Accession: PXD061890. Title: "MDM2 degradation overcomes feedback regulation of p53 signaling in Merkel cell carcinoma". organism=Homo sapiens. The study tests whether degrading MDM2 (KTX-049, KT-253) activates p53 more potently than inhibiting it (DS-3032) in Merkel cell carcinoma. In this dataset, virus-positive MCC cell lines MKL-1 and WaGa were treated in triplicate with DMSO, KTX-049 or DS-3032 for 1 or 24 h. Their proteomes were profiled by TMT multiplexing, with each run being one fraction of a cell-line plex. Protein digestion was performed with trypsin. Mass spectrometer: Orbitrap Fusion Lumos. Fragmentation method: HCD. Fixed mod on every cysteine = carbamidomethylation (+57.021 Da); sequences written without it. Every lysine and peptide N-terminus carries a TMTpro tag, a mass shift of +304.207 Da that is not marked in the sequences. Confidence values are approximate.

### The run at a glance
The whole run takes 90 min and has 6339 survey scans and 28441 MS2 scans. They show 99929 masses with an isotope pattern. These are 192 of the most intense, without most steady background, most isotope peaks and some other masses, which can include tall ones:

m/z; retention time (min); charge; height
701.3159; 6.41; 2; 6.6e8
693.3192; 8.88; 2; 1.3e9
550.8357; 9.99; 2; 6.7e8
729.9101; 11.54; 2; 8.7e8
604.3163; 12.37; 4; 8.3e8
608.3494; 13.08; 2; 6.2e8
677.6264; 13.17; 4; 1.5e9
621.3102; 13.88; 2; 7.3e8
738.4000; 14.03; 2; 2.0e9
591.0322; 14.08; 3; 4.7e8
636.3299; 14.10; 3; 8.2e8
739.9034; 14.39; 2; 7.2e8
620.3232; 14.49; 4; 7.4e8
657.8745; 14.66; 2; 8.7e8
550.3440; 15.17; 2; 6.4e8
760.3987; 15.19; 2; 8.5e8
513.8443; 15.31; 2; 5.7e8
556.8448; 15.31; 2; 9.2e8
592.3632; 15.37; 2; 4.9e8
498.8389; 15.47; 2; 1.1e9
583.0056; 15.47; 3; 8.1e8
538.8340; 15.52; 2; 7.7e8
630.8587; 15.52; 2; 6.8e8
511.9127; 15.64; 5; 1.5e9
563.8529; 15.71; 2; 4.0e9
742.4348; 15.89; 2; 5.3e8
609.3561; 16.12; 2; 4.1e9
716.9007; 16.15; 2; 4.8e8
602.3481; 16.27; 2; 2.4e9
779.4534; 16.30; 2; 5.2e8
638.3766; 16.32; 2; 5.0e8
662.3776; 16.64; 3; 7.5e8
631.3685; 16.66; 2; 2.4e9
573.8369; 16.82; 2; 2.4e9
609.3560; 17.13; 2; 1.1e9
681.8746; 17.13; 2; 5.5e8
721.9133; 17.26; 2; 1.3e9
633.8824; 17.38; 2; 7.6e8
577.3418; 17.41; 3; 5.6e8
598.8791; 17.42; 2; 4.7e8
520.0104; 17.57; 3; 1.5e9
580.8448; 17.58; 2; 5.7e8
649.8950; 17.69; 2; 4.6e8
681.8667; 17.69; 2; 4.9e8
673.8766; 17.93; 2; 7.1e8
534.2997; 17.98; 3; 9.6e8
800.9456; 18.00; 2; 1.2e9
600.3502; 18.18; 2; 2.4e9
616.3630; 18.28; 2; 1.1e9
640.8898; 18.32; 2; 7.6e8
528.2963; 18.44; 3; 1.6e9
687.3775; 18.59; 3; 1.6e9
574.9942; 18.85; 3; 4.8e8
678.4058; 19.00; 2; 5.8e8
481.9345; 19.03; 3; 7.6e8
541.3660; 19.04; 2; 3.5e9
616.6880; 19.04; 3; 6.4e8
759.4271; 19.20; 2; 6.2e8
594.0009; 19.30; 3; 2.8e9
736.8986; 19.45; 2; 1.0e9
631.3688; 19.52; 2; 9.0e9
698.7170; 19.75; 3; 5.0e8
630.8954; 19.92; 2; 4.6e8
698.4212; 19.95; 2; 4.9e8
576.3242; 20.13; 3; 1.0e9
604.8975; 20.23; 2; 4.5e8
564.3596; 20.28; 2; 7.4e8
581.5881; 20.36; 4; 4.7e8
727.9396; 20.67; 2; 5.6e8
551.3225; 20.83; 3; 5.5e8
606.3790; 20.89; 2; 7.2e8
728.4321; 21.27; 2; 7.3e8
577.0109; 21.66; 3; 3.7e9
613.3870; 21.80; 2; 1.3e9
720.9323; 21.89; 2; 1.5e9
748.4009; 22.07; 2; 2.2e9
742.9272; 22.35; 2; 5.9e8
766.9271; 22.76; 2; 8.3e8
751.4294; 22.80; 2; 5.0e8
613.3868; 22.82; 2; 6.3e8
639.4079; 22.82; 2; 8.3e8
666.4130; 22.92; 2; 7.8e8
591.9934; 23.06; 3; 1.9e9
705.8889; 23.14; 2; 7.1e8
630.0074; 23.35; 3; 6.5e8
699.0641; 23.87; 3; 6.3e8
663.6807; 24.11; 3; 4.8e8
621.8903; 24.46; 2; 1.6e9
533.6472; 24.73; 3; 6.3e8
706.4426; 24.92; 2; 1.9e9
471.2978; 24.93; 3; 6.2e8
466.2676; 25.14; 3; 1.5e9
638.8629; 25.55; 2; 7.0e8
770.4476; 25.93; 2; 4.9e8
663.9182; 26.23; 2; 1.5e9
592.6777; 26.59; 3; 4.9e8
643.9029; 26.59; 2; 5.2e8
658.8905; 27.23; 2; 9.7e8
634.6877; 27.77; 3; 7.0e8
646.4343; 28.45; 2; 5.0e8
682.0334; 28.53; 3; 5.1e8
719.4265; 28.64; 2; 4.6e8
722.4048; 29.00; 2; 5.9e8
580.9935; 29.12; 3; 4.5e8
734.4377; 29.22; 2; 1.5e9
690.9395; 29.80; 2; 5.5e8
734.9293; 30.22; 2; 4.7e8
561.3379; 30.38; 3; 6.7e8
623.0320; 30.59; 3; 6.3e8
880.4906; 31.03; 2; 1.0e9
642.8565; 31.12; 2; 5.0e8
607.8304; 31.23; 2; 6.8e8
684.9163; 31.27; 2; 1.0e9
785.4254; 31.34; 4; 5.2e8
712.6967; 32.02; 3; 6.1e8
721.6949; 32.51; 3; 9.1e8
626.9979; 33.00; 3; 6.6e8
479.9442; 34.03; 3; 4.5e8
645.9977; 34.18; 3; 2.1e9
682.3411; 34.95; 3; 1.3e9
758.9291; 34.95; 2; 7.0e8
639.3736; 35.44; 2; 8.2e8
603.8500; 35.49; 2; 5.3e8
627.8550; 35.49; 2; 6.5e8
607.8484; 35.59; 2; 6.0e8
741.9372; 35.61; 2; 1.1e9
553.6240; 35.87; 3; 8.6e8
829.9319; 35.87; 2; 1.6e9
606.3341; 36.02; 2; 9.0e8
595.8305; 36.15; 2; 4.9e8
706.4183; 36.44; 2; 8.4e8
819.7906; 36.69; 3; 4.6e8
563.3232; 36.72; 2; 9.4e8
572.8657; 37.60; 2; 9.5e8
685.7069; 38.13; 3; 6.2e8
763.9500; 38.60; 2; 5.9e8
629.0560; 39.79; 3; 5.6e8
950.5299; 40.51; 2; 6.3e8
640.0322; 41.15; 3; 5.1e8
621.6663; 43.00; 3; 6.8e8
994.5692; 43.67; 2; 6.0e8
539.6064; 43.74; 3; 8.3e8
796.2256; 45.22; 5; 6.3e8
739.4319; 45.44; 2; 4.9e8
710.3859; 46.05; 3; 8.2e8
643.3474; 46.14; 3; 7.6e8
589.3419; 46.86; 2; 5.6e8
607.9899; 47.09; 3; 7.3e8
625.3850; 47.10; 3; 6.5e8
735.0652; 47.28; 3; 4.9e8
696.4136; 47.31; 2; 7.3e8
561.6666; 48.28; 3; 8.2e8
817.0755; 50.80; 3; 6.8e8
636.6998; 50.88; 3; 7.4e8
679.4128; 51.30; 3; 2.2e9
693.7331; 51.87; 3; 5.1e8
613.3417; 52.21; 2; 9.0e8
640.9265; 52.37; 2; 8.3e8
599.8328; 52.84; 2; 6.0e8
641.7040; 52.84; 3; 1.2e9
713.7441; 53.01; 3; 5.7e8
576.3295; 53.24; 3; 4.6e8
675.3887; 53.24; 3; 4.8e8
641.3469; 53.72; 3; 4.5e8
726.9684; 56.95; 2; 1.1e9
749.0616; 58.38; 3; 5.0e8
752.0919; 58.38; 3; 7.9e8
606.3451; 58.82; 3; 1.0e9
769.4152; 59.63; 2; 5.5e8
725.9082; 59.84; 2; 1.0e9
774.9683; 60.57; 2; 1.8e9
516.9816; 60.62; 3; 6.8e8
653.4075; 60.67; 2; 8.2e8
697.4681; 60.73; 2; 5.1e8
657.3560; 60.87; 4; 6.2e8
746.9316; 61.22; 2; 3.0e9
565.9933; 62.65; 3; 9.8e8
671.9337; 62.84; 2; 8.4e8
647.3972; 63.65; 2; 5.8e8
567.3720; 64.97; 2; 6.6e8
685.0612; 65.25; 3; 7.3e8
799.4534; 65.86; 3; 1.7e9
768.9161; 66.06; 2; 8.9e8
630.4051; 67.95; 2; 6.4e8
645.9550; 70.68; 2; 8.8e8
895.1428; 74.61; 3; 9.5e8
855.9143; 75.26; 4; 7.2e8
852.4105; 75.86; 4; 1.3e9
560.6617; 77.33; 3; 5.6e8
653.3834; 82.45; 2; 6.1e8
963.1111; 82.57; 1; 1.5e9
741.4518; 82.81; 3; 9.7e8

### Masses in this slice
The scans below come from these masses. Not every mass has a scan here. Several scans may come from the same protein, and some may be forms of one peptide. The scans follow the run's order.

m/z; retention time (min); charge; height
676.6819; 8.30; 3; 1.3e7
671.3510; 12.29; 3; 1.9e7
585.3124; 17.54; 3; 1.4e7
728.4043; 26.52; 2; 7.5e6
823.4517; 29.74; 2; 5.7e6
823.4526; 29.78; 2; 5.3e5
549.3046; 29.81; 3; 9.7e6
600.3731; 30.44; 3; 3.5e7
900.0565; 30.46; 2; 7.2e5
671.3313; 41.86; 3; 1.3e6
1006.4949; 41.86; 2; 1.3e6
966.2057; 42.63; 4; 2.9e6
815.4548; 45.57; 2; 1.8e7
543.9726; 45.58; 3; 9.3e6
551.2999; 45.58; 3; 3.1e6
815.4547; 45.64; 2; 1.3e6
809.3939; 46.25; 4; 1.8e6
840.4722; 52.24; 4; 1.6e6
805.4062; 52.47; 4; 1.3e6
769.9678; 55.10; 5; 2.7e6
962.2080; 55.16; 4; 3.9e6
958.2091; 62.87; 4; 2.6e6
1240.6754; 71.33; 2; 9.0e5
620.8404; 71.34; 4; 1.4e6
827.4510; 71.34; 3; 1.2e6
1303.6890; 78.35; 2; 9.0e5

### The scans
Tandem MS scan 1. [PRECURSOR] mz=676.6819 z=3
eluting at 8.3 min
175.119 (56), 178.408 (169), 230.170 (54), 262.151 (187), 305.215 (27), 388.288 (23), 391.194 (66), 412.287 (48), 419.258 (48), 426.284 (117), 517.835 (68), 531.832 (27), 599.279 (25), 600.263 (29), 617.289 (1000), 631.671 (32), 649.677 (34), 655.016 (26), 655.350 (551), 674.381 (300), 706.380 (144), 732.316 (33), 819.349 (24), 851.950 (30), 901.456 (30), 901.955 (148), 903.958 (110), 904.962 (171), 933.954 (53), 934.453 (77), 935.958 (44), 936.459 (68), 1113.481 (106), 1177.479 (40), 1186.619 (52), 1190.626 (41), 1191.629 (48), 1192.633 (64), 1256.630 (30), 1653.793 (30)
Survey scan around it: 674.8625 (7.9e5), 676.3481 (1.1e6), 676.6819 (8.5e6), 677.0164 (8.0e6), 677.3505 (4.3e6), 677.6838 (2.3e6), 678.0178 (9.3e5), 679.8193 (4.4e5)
Potential peptides:
- NKPNM(ox)SDPEESR [very high, 99%]
Explained peaks: y1 175.119; y2 262.151; tag ion 305.215; y3 391.194; b1 419.258; b2(2+) 426.284; b4(2+) 531.832; y5-18 599.279; y5-17 600.263; y5 617.289; prec-64(3+) 655.350; b7(2+) 706.380; y6 732.316; y7 819.349; y10-64 1113.481; y10 1177.479

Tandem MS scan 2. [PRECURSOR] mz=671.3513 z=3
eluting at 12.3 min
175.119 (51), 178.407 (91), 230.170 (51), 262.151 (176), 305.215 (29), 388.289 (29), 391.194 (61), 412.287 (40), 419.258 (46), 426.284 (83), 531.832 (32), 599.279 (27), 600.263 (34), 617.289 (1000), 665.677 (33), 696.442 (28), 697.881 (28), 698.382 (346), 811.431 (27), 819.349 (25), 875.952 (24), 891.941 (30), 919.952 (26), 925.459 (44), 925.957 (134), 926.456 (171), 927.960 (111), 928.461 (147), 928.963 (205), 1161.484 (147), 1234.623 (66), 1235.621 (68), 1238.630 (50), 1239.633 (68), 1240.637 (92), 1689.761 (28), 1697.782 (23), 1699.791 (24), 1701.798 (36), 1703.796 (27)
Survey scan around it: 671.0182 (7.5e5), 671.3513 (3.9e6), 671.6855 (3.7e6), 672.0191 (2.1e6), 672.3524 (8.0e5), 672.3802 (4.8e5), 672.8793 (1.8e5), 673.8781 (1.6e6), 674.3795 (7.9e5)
Relative to scan 1, this peptide measures about 15.99 Da lighter. Shared peaks include that scan's b1, b2(2+), b4(2+), y1, y2, y3, y5 and y7. Shifted by that mass, divided by the ion's charge: scan 1's b7(2+) to 698.382, y10 to 1161.484.
Potential peptides:
- NKPNMSDPEESR [very high, 99%]
Explained peaks: y1 175.119; y2 262.151; tag ion 305.215; y3 391.194; b1 419.258; b2(2+) 426.284; b4(2+) 531.832; y5-18 599.279; y5-17 600.263; y5 617.289; prec-17(3+) 665.677; b7(2+) 698.382; b9(2+) 811.431; y7 819.349; b10(2+) 875.952; y10 1161.484

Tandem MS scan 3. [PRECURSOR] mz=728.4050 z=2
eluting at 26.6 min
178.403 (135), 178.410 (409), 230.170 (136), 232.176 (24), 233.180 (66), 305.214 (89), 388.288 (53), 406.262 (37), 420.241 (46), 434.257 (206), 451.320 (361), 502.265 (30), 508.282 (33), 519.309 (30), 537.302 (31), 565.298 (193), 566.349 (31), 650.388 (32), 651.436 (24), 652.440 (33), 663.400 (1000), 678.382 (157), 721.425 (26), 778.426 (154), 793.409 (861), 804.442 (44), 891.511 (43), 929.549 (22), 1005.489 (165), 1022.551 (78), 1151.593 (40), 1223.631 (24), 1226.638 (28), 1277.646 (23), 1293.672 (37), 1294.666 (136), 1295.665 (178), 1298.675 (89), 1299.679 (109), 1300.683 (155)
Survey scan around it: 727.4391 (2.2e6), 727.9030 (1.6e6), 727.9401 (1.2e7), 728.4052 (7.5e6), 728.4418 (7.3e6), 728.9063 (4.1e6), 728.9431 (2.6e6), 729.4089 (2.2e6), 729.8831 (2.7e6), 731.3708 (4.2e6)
Potential peptides:
- EMIDPDK [very high, 99%]
Explained peaks: tag ion 305.214; a1 406.262; b1 434.257; y1 451.320; a2 537.302; b2 565.298; y2 566.349; a3 650.388; y3 663.400; b3 678.382; y4 778.426; b4 793.409; y5 891.511; b6 1005.489; y6 1022.551

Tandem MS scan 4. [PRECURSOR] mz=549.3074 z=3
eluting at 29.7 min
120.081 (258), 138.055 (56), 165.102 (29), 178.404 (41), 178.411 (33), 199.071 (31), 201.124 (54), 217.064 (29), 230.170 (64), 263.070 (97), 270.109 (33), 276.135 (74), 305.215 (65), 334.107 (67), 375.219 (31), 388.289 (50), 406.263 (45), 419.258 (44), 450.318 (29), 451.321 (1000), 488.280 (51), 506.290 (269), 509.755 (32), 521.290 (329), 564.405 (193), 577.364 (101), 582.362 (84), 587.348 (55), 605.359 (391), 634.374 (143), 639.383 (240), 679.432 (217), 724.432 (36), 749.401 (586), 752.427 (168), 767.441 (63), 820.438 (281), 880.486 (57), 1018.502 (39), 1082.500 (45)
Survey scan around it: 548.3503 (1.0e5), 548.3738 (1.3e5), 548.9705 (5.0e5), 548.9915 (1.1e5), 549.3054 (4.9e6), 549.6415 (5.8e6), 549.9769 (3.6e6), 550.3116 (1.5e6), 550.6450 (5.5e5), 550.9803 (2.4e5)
Potential peptides:
- TDLDAM(ox)DIK [high, 90%]
Explained peaks: internal M(ox)D 263.070; tag ion 305.215; internal DAM(ox) 334.107; b1 406.263; y1 451.321; b2 521.290; y2 564.405; b3 634.374; y3 679.432; b4 749.401; b5 820.438; y5-17 880.486; b7-64 1018.502; b7 1082.500
Likely also present: NSVFQQGMK, charge 3, m/z 549.64; its peaks: b2 506.290; y2 582.362; b3 605.359; y3 639.383; b4 752.427; y4 767.441

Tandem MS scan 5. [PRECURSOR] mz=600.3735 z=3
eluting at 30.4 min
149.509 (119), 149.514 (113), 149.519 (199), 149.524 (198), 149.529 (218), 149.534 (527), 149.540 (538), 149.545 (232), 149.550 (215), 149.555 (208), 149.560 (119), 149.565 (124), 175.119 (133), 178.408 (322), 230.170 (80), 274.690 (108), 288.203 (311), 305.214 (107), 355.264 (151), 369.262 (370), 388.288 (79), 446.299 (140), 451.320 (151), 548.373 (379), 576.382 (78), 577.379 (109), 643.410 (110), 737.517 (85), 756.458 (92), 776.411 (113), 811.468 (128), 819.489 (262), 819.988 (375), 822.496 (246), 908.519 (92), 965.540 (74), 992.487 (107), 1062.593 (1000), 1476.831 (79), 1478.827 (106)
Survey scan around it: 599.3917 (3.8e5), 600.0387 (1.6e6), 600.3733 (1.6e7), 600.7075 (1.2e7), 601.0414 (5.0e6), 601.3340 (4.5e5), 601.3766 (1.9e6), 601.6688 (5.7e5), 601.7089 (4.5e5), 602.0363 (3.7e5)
Potential peptides:
- KPGPPLSPEIR [very high, 99%]
Explained peaks: y1 175.119; y2 288.203; tag ion 305.214; b1(2+) 369.262; b3(2+) 446.299; b7(2+) 643.410; b1 737.517; b9(2+) 756.458; y7 811.468; y8 908.519; y9 965.540; y10 1062.593

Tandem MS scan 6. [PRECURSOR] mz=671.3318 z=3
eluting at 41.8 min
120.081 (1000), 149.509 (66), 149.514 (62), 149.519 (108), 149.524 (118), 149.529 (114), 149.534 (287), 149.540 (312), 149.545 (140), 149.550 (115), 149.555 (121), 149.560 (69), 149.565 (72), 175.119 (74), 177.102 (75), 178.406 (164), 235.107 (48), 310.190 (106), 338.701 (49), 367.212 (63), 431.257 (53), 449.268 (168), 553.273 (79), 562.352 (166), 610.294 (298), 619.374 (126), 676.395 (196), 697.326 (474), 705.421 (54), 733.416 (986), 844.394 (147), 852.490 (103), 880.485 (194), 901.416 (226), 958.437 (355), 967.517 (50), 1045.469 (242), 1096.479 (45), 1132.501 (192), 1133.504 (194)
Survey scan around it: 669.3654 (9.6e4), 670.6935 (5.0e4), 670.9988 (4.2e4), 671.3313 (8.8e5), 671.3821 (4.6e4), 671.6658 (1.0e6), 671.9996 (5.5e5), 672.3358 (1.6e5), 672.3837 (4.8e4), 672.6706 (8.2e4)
Potential peptides:
- GSLGGGFSSGGFSGGSFSR [very high, 99%]
Explained peaks: immonium F 120.081; y1 175.119; internal FS 235.107; b2-18 431.257; b2 449.268; y5 553.273; b3 562.352; y6 610.294; b4 619.374; b5 676.395; y7 697.326; a6 705.421; b6 733.416; y8 844.394; a7 852.490; b7 880.485; y9 901.416; y10 958.437; b8 967.517; y11 1045.469; y12 1132.501; y12 isotope 1133.504

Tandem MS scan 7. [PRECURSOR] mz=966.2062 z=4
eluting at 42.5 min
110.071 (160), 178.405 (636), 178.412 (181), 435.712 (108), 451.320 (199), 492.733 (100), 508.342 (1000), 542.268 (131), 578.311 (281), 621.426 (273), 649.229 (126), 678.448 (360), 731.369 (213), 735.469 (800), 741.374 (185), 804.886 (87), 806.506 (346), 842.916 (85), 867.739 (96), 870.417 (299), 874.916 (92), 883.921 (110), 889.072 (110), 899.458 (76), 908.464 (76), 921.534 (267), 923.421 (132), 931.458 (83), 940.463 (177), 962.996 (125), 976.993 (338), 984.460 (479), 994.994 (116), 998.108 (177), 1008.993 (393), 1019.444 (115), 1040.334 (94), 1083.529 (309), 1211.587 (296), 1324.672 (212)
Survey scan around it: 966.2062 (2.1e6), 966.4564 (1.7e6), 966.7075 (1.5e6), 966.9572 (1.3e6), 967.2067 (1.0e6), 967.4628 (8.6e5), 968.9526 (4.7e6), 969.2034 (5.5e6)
Potential peptides:
- GTDYENVQIHM(ox)GTIHPEFCDEM(ox)DAGGLGK [very high, 99%]
Explained peaks: immonium H 110.071; y1 451.320; y2 508.342; b3 578.311; y3 621.426; internal PEFCD 649.229; y4 678.448; b10(2+) 731.369; y5 735.469; b4 741.374; b11(2+) 804.886; y6 806.506; b5 870.417; b13-18(2+) 874.916; b13(2+) 883.921; b20(3+) 889.072; y7 921.534; y14(2+) 923.421; b14-18(2+) 931.458; b14(2+) 940.463; b6 984.460; b15(2+) 1008.993; b23(3+) 1019.444; b7 1083.529; b8 1211.587; b9 1324.672

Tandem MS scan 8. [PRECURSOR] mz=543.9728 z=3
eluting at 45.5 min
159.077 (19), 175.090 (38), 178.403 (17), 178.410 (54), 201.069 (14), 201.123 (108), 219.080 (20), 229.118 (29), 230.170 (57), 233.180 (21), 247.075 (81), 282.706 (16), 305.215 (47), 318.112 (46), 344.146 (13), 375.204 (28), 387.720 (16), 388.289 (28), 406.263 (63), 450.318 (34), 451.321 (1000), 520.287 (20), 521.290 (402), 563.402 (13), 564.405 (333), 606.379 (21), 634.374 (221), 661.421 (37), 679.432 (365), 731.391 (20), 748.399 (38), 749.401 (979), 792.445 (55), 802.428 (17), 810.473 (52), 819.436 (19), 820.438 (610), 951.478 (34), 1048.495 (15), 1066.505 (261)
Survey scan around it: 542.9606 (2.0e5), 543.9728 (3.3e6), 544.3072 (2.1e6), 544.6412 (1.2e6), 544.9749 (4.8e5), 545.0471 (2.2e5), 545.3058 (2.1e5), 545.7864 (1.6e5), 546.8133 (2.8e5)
Relative to scan 4, this peptide measures about 16.00 Da lighter. The peaks in common include that scan's b1, b2, b3, b4, b5, y1, y2 and y3. Shifted by that mass: that scan's b7 to 1066.505.
Potential peptides:
- TDLDAMDIK [very high, 99%]
Explained peaks: internal DL-28 201.123; internal MD-28 219.080; internal DL 229.118; internal MD 247.075; y2(2+) 282.706; tag ion 305.215; internal DAM 318.112; internal DLD 344.146; b1 406.263; y1 451.321; b2 521.290; y2 564.405; a3 606.379; b3 634.374; y3-18 661.421; y3 679.432; b4-18 731.391; b4 749.401; a5 792.445; b5-18 802.428; y4 810.473; b5 820.438; b6 951.478; b7-18 1048.495; b7 1066.505

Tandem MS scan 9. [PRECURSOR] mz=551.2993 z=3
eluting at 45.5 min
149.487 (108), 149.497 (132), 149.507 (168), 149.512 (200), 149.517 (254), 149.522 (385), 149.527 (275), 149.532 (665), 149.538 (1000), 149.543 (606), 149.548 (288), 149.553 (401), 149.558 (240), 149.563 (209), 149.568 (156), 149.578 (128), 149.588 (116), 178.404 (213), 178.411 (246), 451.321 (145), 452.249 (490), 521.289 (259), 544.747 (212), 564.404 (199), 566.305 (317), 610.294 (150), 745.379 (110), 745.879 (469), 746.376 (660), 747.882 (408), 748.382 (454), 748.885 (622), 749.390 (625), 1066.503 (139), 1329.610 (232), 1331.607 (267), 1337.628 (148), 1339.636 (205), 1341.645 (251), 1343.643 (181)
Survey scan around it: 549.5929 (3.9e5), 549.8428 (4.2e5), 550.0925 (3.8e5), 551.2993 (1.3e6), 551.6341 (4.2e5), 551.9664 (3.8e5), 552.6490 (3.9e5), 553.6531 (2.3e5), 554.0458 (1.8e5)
Potential peptides:
- TDLDAMDIK and a sodium ion in place of a proton (+21.982 Da), position not fixed by the fragments [low, 45%]
Explained peaks: y1 451.321; y5(2+) 452.249; b2 521.289; y2 564.404; y7(2+) 566.305

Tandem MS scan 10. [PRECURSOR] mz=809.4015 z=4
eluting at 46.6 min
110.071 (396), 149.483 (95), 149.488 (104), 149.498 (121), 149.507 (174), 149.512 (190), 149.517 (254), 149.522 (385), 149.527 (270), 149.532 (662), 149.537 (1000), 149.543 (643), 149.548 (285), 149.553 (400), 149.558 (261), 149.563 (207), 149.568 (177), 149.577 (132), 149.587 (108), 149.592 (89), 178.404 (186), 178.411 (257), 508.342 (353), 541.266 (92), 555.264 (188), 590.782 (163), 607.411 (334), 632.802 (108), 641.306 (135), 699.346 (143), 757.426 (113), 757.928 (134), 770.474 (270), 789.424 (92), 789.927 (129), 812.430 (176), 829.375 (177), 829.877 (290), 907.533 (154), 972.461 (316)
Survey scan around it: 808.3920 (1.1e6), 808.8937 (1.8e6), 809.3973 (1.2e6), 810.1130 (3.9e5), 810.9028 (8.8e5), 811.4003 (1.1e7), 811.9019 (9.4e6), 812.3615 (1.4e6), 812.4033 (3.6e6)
Potential peptides:
- FCSLCHATFNDPVM(ox)AQQHYVGK [very high, 99%]
Explained peaks: immonium H 110.071; y2 508.342; b6(2+) 555.264; b7(2+) 590.782; y3 607.411; b8(2+) 641.306; b3 699.346; y11-64(2+) 757.426; y11-64(2+) isotope 757.928; y4 770.474; y11(2+) 789.424; y11(2+) isotope 789.927; b4 812.430; b11(2+) 829.375; b11(2+) isotope 829.877; y5 907.533; b5 972.461

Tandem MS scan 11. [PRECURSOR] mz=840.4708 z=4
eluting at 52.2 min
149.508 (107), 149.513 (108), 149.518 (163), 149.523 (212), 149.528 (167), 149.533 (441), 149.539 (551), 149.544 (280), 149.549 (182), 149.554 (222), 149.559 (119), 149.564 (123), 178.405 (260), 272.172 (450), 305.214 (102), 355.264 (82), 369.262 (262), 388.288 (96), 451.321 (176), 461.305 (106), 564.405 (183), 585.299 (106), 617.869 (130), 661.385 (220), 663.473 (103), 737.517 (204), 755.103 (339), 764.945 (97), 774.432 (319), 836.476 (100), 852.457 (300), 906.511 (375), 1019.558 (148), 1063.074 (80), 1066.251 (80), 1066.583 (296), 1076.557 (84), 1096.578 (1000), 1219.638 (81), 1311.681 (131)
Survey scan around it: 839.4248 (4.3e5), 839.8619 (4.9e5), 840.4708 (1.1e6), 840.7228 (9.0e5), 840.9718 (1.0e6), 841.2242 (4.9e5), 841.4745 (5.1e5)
Potential peptides:
- KPSPSESPEPWKPFPAVSPEPR [high, 90%]
Explained peaks: y2 272.172; tag ion 305.214; b1(2+) 369.262; b3(2+) 461.305; y5 585.299; b6(2+) 617.869; b7(2+) 661.385; b1 737.517; b12(3+) 755.103; y11(2+) 764.945; b9(2+) 774.432; b14(3+) 836.476; y8 852.457; y13(2+) 906.511; y15(2+) 1019.558; y16(2+) 1063.074; y10 1096.578; y19(2+) 1219.638; y21(2+) 1311.681

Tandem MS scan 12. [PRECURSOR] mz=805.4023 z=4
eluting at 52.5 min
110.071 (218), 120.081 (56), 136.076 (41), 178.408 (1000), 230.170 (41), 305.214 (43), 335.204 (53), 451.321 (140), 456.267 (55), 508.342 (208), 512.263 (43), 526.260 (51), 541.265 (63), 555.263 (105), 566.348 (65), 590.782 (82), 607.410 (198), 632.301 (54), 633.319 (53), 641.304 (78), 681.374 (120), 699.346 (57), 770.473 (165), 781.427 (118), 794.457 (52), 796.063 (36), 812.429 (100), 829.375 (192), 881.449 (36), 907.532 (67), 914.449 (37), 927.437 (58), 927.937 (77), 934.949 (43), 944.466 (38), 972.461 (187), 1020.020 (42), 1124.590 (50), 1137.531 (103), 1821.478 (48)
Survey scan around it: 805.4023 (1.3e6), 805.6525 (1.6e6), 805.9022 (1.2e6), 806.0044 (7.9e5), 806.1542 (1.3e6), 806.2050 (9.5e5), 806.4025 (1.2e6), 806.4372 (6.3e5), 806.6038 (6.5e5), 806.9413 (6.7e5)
Compared with scan 10, the neutral mass is about 16.00 Da lighter. The peaks in common include that scan's b6(2+), b7(2+), b8(2+), b11(2+), y2, y3, y4 and y5. Moved by the same mass, divided by the ion's charge: that scan's y11(2+) to 781.427.
Potential peptides:
- FCSLCHATFNDPVMAQQHYVGK [very high, 99%]
Explained peaks: immonium H 110.071; immonium F 120.081; immonium Y 136.076; tag ion 305.214; y1 451.321; y2 508.342; b6(2+) 555.263; b7(2+) 590.782; y3 607.410; b8-18(2+) 632.301; b8(2+) 641.304; b3 699.346; y4 770.473; y11(2+) 781.427; b4 812.429; b11(2+) 829.375; y5 907.532; b13(2+) 927.437; b13(2+) isotope 927.937; a5 944.466; b5 972.461; y15(2+) 1020.020

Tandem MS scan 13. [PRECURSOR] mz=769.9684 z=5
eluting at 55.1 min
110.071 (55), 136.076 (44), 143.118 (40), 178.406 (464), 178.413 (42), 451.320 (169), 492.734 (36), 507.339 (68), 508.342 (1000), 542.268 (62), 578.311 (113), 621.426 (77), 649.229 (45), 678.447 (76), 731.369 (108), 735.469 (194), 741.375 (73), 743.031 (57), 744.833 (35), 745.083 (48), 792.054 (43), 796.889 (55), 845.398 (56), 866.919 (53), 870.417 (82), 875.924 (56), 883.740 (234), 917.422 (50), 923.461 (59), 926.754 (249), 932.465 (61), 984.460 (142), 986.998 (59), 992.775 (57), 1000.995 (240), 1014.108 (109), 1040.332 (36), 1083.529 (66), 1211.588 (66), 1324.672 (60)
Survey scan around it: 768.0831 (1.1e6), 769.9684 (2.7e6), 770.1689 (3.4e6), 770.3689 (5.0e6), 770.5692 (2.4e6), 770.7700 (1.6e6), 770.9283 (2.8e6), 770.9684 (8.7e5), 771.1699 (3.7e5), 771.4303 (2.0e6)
Against scan 7, this peptide measures about 15.99 Da lighter. Recurring here: scan 7's b8, b9, b10(2+), y1, y2, y3, y4 and y5. Moved by the same mass, divided by the ion's charge: scan 7's b11(2+) to 796.889, b13(2+) to 875.924, b14(2+) to 932.465, b15(2+) to 1000.995, b20(3+) to 883.740.
Potential peptides:
- GTDYENVQIHMGTIHPEFCDEM(ox)DAGGLGK [very high, 99%]
Explained peaks: immonium H 110.071; immonium Y 136.076; y1 451.320; y2 508.342; b3 578.311; y3 621.426; internal PEFCD 649.229; y4 678.447; b10(2+) 731.369; y5 735.469; b4 741.375; b17(3+) 743.031; b18(3+) 792.054; b11(2+) 796.889; b19(3+) 845.398; b13-18(2+) 866.919; b5 870.417; b13(2+) 875.924; b20(3+) 883.740; b14-18(2+) 923.461; b21(3+) 926.754; b14(2+) 932.465; b6 984.460; b15(2+) 1000.995; b23(3+) 1014.108; b7 1083.529; b8 1211.588; b9 1324.672

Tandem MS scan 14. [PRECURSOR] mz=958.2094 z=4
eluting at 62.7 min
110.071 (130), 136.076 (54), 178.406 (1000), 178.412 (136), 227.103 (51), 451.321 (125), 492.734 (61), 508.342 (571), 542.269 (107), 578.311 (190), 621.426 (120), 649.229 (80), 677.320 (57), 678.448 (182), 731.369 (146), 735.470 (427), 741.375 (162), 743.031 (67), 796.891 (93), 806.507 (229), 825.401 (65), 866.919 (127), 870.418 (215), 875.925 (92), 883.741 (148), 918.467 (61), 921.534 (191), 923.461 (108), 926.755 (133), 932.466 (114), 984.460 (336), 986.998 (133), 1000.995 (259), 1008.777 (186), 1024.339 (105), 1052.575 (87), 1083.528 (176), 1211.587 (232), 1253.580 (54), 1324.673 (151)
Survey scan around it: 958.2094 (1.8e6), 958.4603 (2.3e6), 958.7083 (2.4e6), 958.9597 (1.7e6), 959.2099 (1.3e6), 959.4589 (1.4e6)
Compared with scan 13, this peptide measures about 16.00 Da lighter. Shared peaks include that scan's b17(3+), b20(3+), b21(3+), y1, y2, y3, y4 and y5. Moved by the same mass, divided by the ion's charge: that scan's b23(3+) to 1008.777.
Potential peptides:
- GTDYENVQIHMGTIHPEFCDEMDAGGLGK [very high, 99%]
Explained peaks: immonium H 110.071; immonium Y 136.076; internal PE 227.103; y1 451.321; y2 508.342; b3 578.311; y3 621.426; internal PEFCD 649.229; y4 678.448; b10(2+) 731.369; y5 735.470; b4 741.375; b17(3+) 743.031; b11(2+) 796.891; y6 806.507; b12(2+) 825.401; b13-18(2+) 866.919; b5 870.418; b13(2+) 875.925; b20(3+) 883.741; y7 921.534; b14-18(2+) 923.461; b21(3+) 926.755; b14(2+) 932.466; b6 984.460; b15(2+) 1000.995; b23(3+) 1008.777; y8 1052.575; b7 1083.528; b8 1211.587; y20(2+) 1253.580; b9 1324.673

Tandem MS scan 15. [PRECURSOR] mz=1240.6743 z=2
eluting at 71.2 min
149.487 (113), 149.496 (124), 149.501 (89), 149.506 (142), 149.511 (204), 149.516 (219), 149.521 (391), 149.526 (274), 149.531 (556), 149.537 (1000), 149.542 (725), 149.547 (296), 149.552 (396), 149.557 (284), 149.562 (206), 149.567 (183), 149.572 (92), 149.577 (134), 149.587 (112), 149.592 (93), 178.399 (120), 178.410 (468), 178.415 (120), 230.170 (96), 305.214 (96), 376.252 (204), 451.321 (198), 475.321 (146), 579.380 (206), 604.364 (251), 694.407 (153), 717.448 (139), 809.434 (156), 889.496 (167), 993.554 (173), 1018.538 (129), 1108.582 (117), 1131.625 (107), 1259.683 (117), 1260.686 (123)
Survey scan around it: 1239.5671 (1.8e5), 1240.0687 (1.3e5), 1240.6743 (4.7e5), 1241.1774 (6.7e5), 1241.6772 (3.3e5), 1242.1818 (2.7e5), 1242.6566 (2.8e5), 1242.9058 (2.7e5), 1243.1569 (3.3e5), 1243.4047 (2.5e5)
Potential peptides:
- AVELGDELQIDAIDDQK [very high, 99%]
Explained peaks: tag ion 305.214; b1 376.252; y1 451.321; b2 475.321; y2 579.380; b3 604.364; y3 694.407; b4 717.448; y4 809.434; b6 889.496; y6 993.554; b7 1018.538; y7 1108.582; b8 1131.625; b9 1259.683; b9 isotope 1260.686

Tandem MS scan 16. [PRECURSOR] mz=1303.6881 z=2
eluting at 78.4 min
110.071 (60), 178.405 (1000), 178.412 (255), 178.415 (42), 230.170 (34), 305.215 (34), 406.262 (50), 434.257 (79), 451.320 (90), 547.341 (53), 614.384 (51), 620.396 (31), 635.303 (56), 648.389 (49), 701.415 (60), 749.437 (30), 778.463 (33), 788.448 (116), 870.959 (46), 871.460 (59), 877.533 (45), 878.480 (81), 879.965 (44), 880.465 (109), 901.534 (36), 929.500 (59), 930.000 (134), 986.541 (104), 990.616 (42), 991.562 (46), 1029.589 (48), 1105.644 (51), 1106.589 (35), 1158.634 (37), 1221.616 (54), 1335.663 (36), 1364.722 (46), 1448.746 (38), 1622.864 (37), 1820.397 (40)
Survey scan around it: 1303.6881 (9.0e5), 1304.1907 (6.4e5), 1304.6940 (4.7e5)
Potential peptides:
- ELTTEIDN(deam)NIEQISSYK [high, 95%]
Explained peaks: tag ion 305.215; a1 406.262; b1 434.257; y1 451.320; b2 547.341; y2 614.384; a3 620.396; b3 648.389; y3 701.415; b4 749.437; y4 788.448; b5 878.480; y5 901.534; b6 991.562; y6 1029.589; b7 1106.589; y7 1158.634; b8 1221.616; b9 1335.663; b10 1448.746

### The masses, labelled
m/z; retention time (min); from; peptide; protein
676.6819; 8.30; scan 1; NKPNM(ox)SDPEESR; NCAPD2
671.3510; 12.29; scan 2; NKPNMSDPEESR; NCAPD2
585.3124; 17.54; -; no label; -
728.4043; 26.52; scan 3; EMIDPDK; ZNF346
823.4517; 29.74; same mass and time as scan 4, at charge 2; TDLDAM(ox)DIK; CHAMP1
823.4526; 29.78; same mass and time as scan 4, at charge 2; TDLDAM(ox)DIK; CHAMP1
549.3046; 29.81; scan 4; TDLDAM(ox)DIK; CHAMP1
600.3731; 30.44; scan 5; KPGPPLSPEIR; CHAMP1
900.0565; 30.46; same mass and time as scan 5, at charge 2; KPGPPLSPEIR; CHAMP1
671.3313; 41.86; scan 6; GSLGGGFSSGGFSGGSFSR; KRT10 (or a close relative)
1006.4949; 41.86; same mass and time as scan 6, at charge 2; GSLGGGFSSGGFSGGSFSR; KRT10 (or a close relative)
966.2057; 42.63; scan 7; GTDYENVQIHM(ox)GTIHPEFCDEM(ox)DAGGLGK; CHAMP1
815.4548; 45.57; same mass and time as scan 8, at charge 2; TDLDAMDIK; CHAMP1
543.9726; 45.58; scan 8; TDLDAMDIK; CHAMP1
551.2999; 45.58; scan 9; TDLDAMDIK + a sodium ion in place of a proton (+21.982 Da) (site open) (only a guess); CHAMP1, if the peptide is right
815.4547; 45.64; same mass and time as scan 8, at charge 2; TDLDAMDIK; CHAMP1
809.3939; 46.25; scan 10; FCSLCHATFNDPVM(ox)AQQHYVGK; ZNF346
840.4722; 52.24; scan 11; KPSPSESPEPWKPFPAVSPEPR; CHAMP1
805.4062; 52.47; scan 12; FCSLCHATFNDPVMAQQHYVGK; ZNF346
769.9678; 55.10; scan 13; GTDYENVQIHMGTIHPEFCDEM(ox)DAGGLGK; CHAMP1
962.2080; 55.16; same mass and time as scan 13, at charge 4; GTDYENVQIHMGTIHPEFCDEM(ox)DAGGLGK; CHAMP1
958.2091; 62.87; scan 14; GTDYENVQIHMGTIHPEFCDEMDAGGLGK; CHAMP1
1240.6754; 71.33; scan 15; AVELGDELQIDAIDDQK; CHAMP1
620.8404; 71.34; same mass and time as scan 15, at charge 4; AVELGDELQIDAIDDQK; CHAMP1
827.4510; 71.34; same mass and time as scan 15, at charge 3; AVELGDELQIDAIDDQK; CHAMP1
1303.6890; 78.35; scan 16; ELTTEIDN(deam)NIEQISSYK; KRT10 (or a close relative)

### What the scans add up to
- Scans 3, 10 and 12: 2 peptides of Zinc finger protein 346 (ZNF346, Q9UL40). These scans cover residues 179-207 of its 294 residues.
- Scans 4, 5, 7, 8, 11, 13, 14 and 15: 5 peptides of Chromosome alignment-maintaining phosphoprotein 1 (CHAMP1, Q96JM3). These scans cover residues 23-51, 280-301, 421-431, 575-591 and 639-647 of its 812 residues. Scan 9 may belong here too.
- Scans 6 and 16: 2 peptides of Keratin, type I cytoskeletal 10 (KRT10, P13645). These scans cover residues 41-59 and 346-362 of its 584 residues.